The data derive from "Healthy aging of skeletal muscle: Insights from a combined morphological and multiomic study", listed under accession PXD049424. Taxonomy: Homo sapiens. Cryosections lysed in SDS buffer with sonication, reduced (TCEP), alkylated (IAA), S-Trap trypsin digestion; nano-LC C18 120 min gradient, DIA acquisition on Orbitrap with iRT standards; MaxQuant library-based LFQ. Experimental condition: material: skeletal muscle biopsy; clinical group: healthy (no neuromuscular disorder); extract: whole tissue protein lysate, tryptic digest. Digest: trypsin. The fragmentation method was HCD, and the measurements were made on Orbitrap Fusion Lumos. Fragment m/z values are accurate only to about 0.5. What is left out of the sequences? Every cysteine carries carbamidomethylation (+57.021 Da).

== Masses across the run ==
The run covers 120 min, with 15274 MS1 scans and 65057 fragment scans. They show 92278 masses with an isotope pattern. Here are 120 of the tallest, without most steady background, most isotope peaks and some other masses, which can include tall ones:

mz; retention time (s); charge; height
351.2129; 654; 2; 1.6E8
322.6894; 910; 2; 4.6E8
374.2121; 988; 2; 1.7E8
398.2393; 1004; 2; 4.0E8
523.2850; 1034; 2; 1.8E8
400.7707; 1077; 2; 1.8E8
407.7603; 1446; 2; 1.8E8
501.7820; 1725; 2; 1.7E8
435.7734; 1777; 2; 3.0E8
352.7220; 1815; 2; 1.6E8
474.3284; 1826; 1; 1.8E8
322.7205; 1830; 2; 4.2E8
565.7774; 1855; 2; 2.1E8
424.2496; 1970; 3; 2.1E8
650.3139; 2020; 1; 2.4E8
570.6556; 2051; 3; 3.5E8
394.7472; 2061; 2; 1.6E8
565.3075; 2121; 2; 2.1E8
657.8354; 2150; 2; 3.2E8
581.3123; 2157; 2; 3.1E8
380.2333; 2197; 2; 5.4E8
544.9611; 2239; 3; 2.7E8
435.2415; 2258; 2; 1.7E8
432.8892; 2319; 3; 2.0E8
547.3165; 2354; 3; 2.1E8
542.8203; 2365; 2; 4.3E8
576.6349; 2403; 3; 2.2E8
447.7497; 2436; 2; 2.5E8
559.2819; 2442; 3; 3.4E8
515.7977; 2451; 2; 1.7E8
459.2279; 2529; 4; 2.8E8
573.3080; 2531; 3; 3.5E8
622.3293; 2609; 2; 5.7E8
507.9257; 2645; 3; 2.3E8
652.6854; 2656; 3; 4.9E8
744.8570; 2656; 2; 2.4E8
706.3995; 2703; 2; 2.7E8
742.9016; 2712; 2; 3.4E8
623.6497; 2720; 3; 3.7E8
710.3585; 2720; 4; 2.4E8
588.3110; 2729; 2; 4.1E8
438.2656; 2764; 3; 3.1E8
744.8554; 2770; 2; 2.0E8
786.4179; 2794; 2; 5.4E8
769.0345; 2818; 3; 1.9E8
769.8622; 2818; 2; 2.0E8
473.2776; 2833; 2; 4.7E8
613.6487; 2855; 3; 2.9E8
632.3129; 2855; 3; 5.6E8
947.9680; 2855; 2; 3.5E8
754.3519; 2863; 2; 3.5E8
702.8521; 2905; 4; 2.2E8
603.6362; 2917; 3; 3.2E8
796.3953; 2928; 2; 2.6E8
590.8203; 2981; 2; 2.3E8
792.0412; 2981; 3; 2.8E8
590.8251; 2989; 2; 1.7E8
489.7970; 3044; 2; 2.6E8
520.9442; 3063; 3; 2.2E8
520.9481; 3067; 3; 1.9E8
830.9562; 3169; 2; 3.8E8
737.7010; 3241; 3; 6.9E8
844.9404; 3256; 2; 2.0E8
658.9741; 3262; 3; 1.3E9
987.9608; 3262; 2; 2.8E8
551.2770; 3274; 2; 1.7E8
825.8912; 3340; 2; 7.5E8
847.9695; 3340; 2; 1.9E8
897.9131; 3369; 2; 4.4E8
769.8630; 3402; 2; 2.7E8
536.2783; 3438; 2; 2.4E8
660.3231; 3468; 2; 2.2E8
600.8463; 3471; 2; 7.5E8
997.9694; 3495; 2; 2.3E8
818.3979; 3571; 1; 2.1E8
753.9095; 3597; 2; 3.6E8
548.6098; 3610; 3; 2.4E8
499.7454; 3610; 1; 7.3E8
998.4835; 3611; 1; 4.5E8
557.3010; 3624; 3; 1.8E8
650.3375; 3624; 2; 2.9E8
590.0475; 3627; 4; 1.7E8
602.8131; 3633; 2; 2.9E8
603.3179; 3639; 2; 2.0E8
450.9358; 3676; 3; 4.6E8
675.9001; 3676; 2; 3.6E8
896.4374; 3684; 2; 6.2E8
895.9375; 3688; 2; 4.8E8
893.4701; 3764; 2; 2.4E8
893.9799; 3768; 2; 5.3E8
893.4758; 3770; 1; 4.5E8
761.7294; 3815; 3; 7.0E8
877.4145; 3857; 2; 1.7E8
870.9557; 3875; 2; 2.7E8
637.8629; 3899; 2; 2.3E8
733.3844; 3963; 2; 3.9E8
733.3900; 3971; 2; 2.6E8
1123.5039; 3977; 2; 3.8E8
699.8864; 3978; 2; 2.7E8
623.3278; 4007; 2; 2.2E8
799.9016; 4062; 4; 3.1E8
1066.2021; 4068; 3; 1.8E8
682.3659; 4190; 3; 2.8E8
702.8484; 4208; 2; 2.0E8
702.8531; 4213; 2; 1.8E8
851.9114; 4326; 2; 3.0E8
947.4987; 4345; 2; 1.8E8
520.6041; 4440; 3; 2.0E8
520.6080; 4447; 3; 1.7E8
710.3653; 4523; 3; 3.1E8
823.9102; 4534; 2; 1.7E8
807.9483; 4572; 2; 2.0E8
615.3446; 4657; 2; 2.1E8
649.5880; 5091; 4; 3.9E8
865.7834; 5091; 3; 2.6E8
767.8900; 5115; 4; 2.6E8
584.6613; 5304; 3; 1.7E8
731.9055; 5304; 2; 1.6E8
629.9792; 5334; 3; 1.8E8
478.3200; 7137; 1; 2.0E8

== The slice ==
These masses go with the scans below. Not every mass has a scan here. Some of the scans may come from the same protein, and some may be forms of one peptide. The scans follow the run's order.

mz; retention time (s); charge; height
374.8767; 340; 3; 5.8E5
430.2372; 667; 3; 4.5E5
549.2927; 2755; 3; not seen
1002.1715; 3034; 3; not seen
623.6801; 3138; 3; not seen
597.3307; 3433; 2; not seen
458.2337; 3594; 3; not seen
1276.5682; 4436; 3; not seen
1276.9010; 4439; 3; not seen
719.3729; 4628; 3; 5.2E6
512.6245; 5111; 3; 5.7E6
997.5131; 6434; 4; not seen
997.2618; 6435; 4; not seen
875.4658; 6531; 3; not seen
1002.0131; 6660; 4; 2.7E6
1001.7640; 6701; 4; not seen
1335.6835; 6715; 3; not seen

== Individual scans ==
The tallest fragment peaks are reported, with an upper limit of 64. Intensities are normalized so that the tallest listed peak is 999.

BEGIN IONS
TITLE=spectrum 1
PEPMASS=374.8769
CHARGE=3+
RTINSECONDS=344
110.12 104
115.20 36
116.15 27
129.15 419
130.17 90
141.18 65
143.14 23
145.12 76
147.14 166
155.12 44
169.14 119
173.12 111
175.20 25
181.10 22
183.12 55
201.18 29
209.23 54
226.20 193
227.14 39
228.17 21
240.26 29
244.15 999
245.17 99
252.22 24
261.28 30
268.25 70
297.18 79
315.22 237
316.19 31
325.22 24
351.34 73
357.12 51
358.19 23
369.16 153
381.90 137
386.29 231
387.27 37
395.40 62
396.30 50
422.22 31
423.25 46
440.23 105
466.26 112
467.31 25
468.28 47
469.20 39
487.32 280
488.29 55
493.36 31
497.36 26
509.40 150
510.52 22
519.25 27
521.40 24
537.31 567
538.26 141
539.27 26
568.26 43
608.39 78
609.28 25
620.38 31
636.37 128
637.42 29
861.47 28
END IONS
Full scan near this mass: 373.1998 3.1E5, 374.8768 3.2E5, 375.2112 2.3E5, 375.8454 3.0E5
Peptide call: EE[Dehydrated]KPAVTAAPK
Certainty: 0.55
Other possibilities: E[Dehydrated]EKPAVTAAPK (confidence 0.30); something else (confidence 0.15)
Protein: Alpha-crystallin B chain (CRYAB, P02511)
Fragment ions, assuming the first: 244.15 -> y2, 537.31 -> b5, 129.15 -> y1-18, 487.32 -> y5, 315.22 -> y3, 386.29 -> y4, 226.20 -> y2-18, 147.14 -> y1, 538.26 -> b5 iso1, 636.37 -> b6, 466.26 -> b4, 440.23 -> b9(2+), 297.18 -> y3-18, 387.27 -> y4 iso1, 637.42 -> b6 iso1, 861.47 -> b9-18, 519.25 -> b5-18, 497.36 -> y10(2+), 467.31 -> b4 iso1

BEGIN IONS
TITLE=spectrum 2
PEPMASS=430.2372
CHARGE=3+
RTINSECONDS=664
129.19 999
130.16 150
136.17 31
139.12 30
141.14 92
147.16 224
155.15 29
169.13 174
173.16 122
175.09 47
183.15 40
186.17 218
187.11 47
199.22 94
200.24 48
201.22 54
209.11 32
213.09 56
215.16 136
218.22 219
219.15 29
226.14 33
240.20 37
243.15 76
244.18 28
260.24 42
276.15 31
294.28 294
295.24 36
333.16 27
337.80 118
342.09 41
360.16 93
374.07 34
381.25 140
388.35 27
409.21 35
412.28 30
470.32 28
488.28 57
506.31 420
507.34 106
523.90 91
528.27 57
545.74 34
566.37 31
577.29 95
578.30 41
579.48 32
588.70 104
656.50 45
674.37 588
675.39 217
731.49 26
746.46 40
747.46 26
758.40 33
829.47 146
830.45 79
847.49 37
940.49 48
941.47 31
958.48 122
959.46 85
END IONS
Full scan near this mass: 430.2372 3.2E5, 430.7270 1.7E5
Peptide call: [Formyl]-LTSEEIEAKLK
Certainty: 0.85
Other possibilities: LT[Formyl]SEEIEAKLK (confidence 0.05)
Protein: Cullin-5 (CUL5, Q93034)
Fragment ions, assuming the first: 129.19 -> y1-18, 506.31 -> b9-18(2+), 147.16 -> y1, 215.16 -> a2, 523.90 -> y9(2+), 243.15 -> b2, 260.24 -> y2, 388.35 -> y3

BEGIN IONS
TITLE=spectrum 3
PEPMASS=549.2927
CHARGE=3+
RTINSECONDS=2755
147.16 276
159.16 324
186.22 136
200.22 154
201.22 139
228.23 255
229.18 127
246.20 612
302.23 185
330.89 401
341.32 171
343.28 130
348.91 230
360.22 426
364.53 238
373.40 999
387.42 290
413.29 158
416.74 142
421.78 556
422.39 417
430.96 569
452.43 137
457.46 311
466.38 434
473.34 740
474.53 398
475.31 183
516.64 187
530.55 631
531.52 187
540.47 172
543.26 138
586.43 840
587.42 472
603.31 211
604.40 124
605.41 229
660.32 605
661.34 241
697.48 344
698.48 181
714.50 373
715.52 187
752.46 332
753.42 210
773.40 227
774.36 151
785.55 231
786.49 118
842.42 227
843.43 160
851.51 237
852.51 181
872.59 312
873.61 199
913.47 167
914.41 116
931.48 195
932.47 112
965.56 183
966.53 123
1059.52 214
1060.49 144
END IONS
Peptide call: TLRSQEACLEAVLR
Certainty: 0.99
Other possibilities: none in contention
Protein: Tubulin epsilon and delta complex protein 1 (TEDC1, Q86SX3)
Fragment ions: 586.43 -> b5, 530.55 -> b9(2+), 430.96 -> y7(2+), 466.38 -> y8(2+), 697.48 -> b6-18, 387.42 -> y3, 773.40 -> y13(2+), 1059.52 -> b9, 931.48 -> y8, 698.48 -> b6-18 iso1, 186.22 -> b3(2+), 343.28 -> a3, 932.47 -> y8 iso1

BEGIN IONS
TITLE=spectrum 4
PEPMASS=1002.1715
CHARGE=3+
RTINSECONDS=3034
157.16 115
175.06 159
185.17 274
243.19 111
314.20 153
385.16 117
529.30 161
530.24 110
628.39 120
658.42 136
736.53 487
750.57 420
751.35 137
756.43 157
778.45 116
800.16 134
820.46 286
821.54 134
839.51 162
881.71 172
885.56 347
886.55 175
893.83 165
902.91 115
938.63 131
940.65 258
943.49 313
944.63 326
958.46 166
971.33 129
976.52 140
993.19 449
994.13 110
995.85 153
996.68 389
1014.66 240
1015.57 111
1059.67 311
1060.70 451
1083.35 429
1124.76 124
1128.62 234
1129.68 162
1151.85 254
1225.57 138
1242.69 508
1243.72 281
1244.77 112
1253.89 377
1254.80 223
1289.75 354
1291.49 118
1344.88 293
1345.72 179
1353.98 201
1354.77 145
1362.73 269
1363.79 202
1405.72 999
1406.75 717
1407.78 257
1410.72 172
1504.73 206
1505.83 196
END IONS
Peptide call: LAIEAGFHHIDSAHVYNN[Deamidated]EEQVGLAIR
Certainty: 0.50
Other possibilities: LAIEAGFHHIDSAHVYN[Deamidated]NEEQVGLAIR (confidence 0.35); something else (confidence 0.15)
Protein: Aldo-keto reductase family 1 member C2 (AKR1C2, P52895), if the peptide is right
Fragment ions, assuming the first: 1406.75 -> y12, 1060.70 -> b19(2+), 1083.35 -> y19(2+), 750.57 -> b14(2+), 1253.89 -> y22(2+), 1289.75 -> y23(2+), 885.56 -> y8, 944.63 -> b26(3+), 1243.72 -> y11, 185.17 -> b2, 1362.73 -> b13, 1407.78 -> y12 iso1, 1014.66 -> y9, 1363.79 -> b13 iso1, 886.55 -> y8 iso1, 881.71 -> b16(2+), 1410.72 -> y25(2+), 958.46 -> y17(2+) or b9-18, 839.51 -> b8, 529.30 -> y5, 175.06 -> y1, 756.43 -> y7, 976.52 -> b9, 1225.57 -> y21(2+) or y11-18, 800.16 -> b15(2+), 938.63 -> b17(2+), 628.39 -> y6, 157.16 -> a2 or y1-18, 1244.77 -> y11 iso1, 1015.57 -> y9 iso1

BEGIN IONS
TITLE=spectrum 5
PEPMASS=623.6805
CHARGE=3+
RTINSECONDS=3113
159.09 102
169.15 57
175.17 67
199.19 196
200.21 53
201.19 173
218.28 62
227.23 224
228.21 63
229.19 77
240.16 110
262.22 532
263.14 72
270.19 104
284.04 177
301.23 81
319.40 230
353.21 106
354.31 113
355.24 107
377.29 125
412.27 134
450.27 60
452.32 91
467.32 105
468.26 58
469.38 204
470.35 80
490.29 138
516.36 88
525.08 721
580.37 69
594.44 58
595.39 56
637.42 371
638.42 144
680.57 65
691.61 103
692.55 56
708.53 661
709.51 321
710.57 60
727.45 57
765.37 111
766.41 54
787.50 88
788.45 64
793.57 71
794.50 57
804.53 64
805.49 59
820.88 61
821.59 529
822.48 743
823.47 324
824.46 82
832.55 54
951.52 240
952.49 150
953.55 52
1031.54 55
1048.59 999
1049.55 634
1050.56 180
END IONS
Peptide call: not identified

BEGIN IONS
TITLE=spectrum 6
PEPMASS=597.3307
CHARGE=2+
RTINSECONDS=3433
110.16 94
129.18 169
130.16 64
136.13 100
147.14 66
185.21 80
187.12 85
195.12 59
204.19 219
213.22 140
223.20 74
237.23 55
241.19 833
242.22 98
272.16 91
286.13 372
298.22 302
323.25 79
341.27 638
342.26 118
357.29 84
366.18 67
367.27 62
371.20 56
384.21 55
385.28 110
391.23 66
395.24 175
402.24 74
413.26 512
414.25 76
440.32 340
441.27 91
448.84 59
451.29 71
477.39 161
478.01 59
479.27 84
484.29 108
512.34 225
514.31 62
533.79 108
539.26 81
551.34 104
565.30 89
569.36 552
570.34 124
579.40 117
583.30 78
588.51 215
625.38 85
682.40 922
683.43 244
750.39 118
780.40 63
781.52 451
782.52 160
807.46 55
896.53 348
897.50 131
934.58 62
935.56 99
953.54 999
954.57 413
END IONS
Peptide call: [Formyl]-VLGDVIEVHGK
Certainty: 0.85
Other possibilities: something else (confidence 0.15)
Protein: Alpha-crystallin B chain (CRYAB, P02511)
Fragment ions: 953.54 -> y9, 682.40 -> y6, 241.19 -> b2, 341.27 -> y3, 569.36 -> y5, 413.26 -> b4, 781.52 -> y7, 954.57 -> y9 iso1, 896.53 -> y8, 440.32 -> y4, 298.22 -> b3, 683.43 -> y6 iso1, 512.34 -> b5, 204.19 -> y2, 588.51 -> prec-18(2+), 395.24 -> b4-18, 129.18 -> y1-18, 477.39 -> y9(2+), 782.52 -> y7 iso1, 213.22 -> a2, 897.50 -> y8 iso1, 570.34 -> y5 iso1, 385.28 -> a4, 533.79 -> y10(2+), 484.29 -> a5, 551.34 -> y5-18, 935.56 -> y9-18, 110.16 -> Imm-H, 441.27 -> y4 iso1, 625.38 -> b6, 187.12 -> y2-17, 323.25 -> y3-18, 414.25 -> b4 iso1, 223.20 -> b2-18, 391.23 -> y7(2+), 147.14 -> y1, 448.84 -> y8(2+)

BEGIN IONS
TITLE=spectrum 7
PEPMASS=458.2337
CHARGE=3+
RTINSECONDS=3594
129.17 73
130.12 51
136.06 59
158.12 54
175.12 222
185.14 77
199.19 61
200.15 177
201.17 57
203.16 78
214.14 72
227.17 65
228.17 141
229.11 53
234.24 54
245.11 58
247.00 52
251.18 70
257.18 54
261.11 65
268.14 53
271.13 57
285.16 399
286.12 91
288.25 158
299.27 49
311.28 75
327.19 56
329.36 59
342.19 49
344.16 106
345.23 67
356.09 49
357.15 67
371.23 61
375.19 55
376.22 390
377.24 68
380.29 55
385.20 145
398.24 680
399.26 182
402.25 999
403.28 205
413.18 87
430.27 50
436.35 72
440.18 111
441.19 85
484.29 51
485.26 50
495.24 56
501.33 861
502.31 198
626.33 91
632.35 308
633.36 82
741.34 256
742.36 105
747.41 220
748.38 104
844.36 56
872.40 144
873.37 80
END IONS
Peptide call: FHLPMDMVNIR
Certainty: 0.99
Other possibilities: none in contention
Protein: Nebulin-related-anchoring protein (NRAP, Q86VF7)
Fragment ions: 402.25 -> y3, 501.33 -> y4, 398.24 -> b3, 285.16 -> b2, 632.35 -> y5, 741.34 -> b6, 175.12 -> y1, 747.41 -> y6, 403.28 -> y3 iso1, 502.31 -> y4 iso1, 399.26 -> b3 iso1, 288.25 -> y2, 385.20 -> y3-17, 872.40 -> b7, 440.18 -> y7(2+), 742.36 -> b6 iso1, 748.38 -> y6 iso1, 626.33 -> b5, 633.36 -> y5 iso1, 873.37 -> b7 iso1, 251.18 -> y4(2+), 371.23 -> b6(2+), 495.24 -> b4, 380.29 -> b3-18, 158.12 -> y1-17, 257.18 -> a2, 484.29 -> y4-17

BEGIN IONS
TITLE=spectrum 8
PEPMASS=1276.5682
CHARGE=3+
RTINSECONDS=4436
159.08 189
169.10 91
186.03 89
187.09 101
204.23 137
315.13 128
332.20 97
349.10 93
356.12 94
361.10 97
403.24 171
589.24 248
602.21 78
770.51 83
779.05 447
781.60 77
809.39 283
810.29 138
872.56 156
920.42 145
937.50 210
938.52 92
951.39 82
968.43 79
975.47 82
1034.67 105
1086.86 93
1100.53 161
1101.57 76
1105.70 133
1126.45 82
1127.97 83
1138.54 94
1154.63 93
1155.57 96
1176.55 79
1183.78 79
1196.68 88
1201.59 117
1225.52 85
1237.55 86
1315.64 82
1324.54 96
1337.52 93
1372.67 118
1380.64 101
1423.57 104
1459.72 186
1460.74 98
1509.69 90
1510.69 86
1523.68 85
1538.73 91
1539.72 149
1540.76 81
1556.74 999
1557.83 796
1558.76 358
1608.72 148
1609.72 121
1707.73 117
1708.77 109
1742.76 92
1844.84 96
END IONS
Peptide call: GQGEYSGSWSHGFEVVGGYTWPSGNTYQGYWAQGK
Certainty: 0.99
Other possibilities: none in contention
Protein: Junctophilin-1 (JPH1, Q9HDC5)
Fragment ions: 1556.74 -> y14, 1557.83 -> y14 iso1, 779.05 -> y14(2+), 809.39 -> y7, 589.24 -> y5, 937.50 -> y8, 159.08 -> Imm-W, 1459.72 -> y13, 403.24 -> y4, 1100.53 -> y9, 1539.72 -> y14-17, 1608.72 -> b15, 920.42 -> y8-17, 810.29 -> y7 iso1, 204.23 -> y2, 315.13 -> y3-17, 1609.72 -> b15 iso1, 1372.67 -> y12, 1201.59 -> y10, 1707.73 -> b16, 1708.77 -> b16 iso1, 1034.67 -> b20-18(2+), 187.09 -> y2-17, 1380.64 -> b13, 1460.74 -> y13 iso1, 332.20 -> y3, 1742.76 -> y15, 938.52 -> y8 iso1, 169.10 -> b2-17, 1538.73 -> b29(2+) or y14-18, 1509.69 -> b14, 186.03 -> b2, 1510.69 -> b14 iso1, 1127.97 -> b21-17(2+) or b21-18(2+), 1315.64 -> y11, 1540.76 -> y14-17 iso1, 1176.55 -> b11, 1183.78 -> y10-18

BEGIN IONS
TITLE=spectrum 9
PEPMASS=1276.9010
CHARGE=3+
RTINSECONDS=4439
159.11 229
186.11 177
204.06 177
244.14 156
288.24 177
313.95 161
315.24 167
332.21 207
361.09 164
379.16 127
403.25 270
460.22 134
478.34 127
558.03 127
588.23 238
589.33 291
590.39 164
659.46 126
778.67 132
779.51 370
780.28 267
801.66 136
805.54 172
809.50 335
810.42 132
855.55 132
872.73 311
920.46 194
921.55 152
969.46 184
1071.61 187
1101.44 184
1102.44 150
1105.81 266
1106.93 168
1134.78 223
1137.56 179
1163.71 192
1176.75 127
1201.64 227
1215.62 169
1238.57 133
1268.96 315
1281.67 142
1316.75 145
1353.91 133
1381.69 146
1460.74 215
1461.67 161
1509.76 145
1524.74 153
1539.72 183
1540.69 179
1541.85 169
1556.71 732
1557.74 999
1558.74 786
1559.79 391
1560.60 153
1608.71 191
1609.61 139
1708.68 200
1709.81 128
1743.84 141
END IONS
Peptide call: GQGEYSGSWSHGFEVVGGYTWPSGNTYQ[Deamidated]GYWAQGK
Certainty: 0.40
Other possibilities: GQGEYSGSWSHGFEVVGGYTWPSGN[Deamidated]TYQGYWAQGK (confidence 0.35); GQGEYSGSWSHGFEVVGGYTWPSGNTYQGYWAQGK selected as M+1 (confidence 0.05); something else (confidence 0.20)
Protein: Junctophilin-1 (JPH1, Q9HDC5), if the peptide is right
Fragment ions, assuming the first: 1557.74 -> y14, 1558.74 -> y14 iso1, 779.51 -> y14(2+), 809.50 -> y7, 872.73 -> y15(2+), 589.33 -> y5, 403.25 -> y4, 159.11 -> Imm-W, 1460.74 -> y13, 332.21 -> y3, 920.46 -> y8-18, 1608.71 -> b15, 1101.44 -> y9, 186.11 -> b2, 204.06 -> y2, 315.24 -> y3-17, 1461.67 -> y13 iso1, 1102.44 -> y9 iso1, 1316.75 -> y11, 1509.76 -> b14, 1743.84 -> y15, 1609.61 -> b15 iso1, 810.42 -> y7 iso1

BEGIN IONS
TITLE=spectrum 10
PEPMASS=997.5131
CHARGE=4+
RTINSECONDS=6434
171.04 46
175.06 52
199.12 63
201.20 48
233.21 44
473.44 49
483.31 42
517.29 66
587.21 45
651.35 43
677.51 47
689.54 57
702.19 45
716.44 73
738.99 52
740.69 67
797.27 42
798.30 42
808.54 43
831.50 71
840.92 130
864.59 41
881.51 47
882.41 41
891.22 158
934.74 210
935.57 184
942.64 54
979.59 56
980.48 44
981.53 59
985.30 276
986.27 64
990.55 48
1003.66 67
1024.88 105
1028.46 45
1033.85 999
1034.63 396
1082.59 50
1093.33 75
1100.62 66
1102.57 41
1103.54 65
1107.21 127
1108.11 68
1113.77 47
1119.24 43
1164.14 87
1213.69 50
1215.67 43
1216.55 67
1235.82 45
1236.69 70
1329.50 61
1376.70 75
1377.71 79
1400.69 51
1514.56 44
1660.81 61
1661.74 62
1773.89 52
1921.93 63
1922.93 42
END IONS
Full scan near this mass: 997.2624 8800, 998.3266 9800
Peptide call: unidentified

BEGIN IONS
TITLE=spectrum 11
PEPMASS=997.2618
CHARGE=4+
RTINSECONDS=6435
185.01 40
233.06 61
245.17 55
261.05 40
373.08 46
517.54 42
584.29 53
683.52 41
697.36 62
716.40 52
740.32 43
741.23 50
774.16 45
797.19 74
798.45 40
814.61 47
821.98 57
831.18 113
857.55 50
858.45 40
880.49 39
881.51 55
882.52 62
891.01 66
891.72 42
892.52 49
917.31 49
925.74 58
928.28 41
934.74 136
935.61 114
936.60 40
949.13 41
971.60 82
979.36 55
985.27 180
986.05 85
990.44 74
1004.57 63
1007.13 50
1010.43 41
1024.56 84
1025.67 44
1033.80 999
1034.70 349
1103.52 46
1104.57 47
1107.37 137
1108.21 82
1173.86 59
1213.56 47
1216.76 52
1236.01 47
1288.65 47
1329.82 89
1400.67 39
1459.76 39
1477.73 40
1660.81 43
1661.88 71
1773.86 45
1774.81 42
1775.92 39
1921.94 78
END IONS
Peptide call: LFDQFFGE[Dehydrated]HLLESDLFPTSTSLSPFYLRPPSFLR
Certainty: 0.35
Other possibilities: LFD[Dehydrated]QFFGEHLLESDLFPTSTSLSPFYLRPPSFLR (confidence 0.30); LFDQFFGEHLLESD[Dehydrated]LFPTSTSLSPFYLRPPSFLR (confidence 0.15); LFDQFFGEHLLES[Dehydrated]DLFPTSTSLSPFYLRPPSFLR (confidence 0.05); something else (confidence 0.15)
Protein: Alpha-crystallin B chain (CRYAB, P02511)
Fragment ions, assuming the first: 1033.80 -> y18(2+), 985.27 -> y17(2+), 1107.37 -> y19(2+), 934.74 -> y16(2+), 831.18 -> b14(2+), 1329.82 -> b11, 1024.56 -> y18-18(2+), 797.19 -> y13(2+), 716.40 -> y6, 1216.76 -> b10, 1103.52 -> b9, 1773.86 -> b15, 1660.81 -> b14, 1774.81 -> b15 iso1, 798.45 -> b6

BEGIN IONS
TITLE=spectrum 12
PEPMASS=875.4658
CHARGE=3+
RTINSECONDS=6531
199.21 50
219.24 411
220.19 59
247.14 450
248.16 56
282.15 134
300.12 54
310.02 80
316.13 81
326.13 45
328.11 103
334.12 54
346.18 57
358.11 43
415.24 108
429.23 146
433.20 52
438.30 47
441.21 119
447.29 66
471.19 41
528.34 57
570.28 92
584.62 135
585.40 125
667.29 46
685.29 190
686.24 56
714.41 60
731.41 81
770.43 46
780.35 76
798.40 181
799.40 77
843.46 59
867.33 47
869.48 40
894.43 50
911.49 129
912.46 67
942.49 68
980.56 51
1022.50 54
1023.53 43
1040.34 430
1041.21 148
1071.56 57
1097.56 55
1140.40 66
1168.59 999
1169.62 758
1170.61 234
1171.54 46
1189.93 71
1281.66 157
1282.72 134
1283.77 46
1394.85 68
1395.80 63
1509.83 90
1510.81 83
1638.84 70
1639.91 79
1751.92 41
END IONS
Peptide call: VFVSLPTELEDLIPEVEEFYKK
Certainty: 0.99
Other possibilities: none in contention
Protein: Cullin-5 (CUL5, Q93034)
Fragment ions: 1168.59 -> y9, 1169.62 -> y9 iso1, 247.14 -> b2, 1040.34 -> y17(2+), 219.24 -> a2, 1281.66 -> y10, 584.62 -> y14(3+) or y9(2+), 1282.72 -> y10 iso1, 415.24 -> b4-18, 328.11 -> b3-18, 1509.83 -> y12, 1510.81 -> y12 iso1, 731.41 -> y18(3+), 1639.91 -> y13 iso1, 1638.84 -> y13, 1394.85 -> y11, 942.49 -> y7, 1395.80 -> y11 iso1, 714.41 -> y5, 843.46 -> y6, 346.18 -> b3, 528.34 -> b5-18, 1071.56 -> y8, 1097.56 -> b10-18, 433.20 -> b4, 438.30 -> y3, 1751.92 -> y14, 869.48 -> prec-18(3+)

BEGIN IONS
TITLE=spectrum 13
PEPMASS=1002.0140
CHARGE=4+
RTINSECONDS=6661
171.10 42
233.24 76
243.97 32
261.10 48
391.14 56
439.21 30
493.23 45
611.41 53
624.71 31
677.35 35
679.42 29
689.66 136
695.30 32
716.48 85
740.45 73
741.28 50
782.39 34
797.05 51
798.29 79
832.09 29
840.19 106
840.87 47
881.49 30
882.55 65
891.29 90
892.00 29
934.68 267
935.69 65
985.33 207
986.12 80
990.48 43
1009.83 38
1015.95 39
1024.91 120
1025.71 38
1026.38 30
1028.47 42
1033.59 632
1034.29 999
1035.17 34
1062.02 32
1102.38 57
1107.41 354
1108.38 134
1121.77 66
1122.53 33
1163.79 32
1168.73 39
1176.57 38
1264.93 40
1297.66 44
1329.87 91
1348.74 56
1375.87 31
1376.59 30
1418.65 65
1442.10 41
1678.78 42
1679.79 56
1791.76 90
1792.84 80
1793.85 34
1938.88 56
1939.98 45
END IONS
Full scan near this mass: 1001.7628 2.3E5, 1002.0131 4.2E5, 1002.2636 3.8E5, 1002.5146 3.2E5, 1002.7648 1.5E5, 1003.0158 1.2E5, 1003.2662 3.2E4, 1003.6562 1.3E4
Peptide call: LFDQFFGEHLLESDLFPTSTSLSPFYLRPPSFLR selected as M+1
Certainty: 0.90
Other possibilities: none in contention
Protein: Alpha-crystallin B chain (CRYAB, P02511)
Fragment ions: 1033.59 -> y18(2+), 1107.41 -> y19(2+), 934.68 -> y16(2+), 985.33 -> y8 or y17(2+), 689.66 -> y18(3+), 1024.91 -> y18-18(2+) or y18-17(2+), 840.19 -> b14(2+) or y14(2+), 1791.76 -> b15, 891.29 -> y15(2+), 716.48 -> y6, 1792.84 -> b15 iso1, 798.29 -> b6, 740.45 -> y12(2+), 1938.88 -> b16, 1679.79 -> y14, 797.05 -> y13(2+), 261.10 -> b2, 1939.98 -> b16 iso1, 1678.78 -> b14, 1442.10 -> y25(2+), 1264.93 -> y22(2+), 782.39 -> b13(2+), 1163.79 -> y20(2+), 1376.59 -> y24-18(2+)

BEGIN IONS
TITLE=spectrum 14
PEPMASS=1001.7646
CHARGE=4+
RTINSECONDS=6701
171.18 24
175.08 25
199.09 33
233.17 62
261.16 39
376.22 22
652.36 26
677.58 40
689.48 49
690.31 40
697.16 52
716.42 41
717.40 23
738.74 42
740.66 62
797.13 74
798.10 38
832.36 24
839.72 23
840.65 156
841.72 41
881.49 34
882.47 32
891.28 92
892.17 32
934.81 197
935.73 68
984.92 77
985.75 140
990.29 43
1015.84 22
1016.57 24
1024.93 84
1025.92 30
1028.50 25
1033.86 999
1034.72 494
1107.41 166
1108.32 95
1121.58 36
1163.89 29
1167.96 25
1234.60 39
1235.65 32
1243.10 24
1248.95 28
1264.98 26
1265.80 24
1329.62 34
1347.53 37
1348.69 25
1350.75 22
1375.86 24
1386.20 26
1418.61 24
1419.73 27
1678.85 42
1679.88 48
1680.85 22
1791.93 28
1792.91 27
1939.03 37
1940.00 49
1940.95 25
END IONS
Peptide call: LFDQFFGEHLLESDLFPTSTSLSPFYLRPPSFLR
Certainty: 0.99
Other possibilities: none in contention
Protein: Alpha-crystallin B chain (CRYAB, P02511)
Fragment ions: 1033.86 -> y18(2+), 934.81 -> y16(2+), 1107.41 -> y19(2+), 985.75 -> y8, 891.28 -> y15(2+), 1024.93 -> y18-18(2+), 797.13 -> y13(2+), 740.66 -> y12(2+), 233.17 -> a2, 697.16 -> y11(2+), 1940.00 -> b16 iso1, 1679.88 -> y14, 1678.85 -> b14, 716.42 -> y6, 261.16 -> b2, 1234.60 -> b10, 1939.03 -> b16, 1121.58 -> b9, 1235.65 -> b10 iso1, 1163.89 -> y20(2+), 1791.93 -> b15, 1419.73 -> b25-18(2+), 1792.91 -> b15 iso1, 1264.98 -> y22(2+), 175.08 -> y1, 1375.86 -> y11-17, 717.40 -> y6 iso1, 1680.85 -> y14 iso1, 376.22 -> b3

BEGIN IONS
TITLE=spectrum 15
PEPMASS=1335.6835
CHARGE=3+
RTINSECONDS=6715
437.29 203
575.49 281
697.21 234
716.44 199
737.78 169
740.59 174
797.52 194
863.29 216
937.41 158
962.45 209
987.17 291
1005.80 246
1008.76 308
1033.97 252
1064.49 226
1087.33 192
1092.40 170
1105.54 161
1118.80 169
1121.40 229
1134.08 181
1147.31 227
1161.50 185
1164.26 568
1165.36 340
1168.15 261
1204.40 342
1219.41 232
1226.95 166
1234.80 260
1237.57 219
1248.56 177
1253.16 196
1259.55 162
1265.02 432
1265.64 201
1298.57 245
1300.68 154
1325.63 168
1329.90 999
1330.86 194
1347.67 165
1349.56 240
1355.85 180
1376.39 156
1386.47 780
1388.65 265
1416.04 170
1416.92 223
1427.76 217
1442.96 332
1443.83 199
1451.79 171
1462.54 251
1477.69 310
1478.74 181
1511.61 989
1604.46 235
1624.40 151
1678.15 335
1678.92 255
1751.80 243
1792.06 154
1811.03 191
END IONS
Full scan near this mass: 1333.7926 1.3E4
Peptide call: unknown

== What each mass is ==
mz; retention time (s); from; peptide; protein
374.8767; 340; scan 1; EE[Dehydrated]KPAVTAAPK (site uncertain); CRYAB
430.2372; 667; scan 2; [Formyl]-LTSEEIEAKLK (site uncertain); CUL5
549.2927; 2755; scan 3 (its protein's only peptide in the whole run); TLRSQEACLEAVLR; TEDC1 (rests on one peptide)
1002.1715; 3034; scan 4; LAIEAGFHHIDSAHVYNN[Deamidated]EEQVGLAIR (only a guess); AKR1C2, if the peptide is right
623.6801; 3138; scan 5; unknown; -
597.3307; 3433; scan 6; [Formyl]-VLGDVIEVHGK; CRYAB
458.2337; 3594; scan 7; FHLPMDMVNIR; NRAP
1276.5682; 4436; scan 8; GQGEYSGSWSHGFEVVGGYTWPSGNTYQGYWAQGK; JPH1
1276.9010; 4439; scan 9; GQGEYSGSWSHGFEVVGGYTWPSGNTYQ[Deamidated]GYWAQGK (only a guess); JPH1, if the peptide is right
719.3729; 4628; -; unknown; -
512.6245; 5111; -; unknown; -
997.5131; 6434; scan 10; unknown; -
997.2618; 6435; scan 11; LFDQFFGE[Dehydrated]HLLESDLFPTSTSLSPFYLRPPSFLR (site uncertain); CRYAB
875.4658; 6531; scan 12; VFVSLPTELEDLIPEVEEFYKK; CUL5
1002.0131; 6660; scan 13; LFDQFFGEHLLESDLFPTSTSLSPFYLRPPSFLR selected as M+1; CRYAB
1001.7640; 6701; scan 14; LFDQFFGEHLLESDLFPTSTSLSPFYLRPPSFLR; CRYAB
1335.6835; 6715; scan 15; unknown; -

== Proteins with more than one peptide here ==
- Scans 1, 6, 11, 13 and 14: 3 peptides of Alpha-crystallin B chain (CRYAB, P02511). These scans cover residues 23-56, 93-103 and 164-174 of its 175 residues.
- Scans 2 and 12: 2 peptides of Cullin-5 (CUL5, Q93034). These scans cover residues 425-435 and 543-564 of its 780 residues.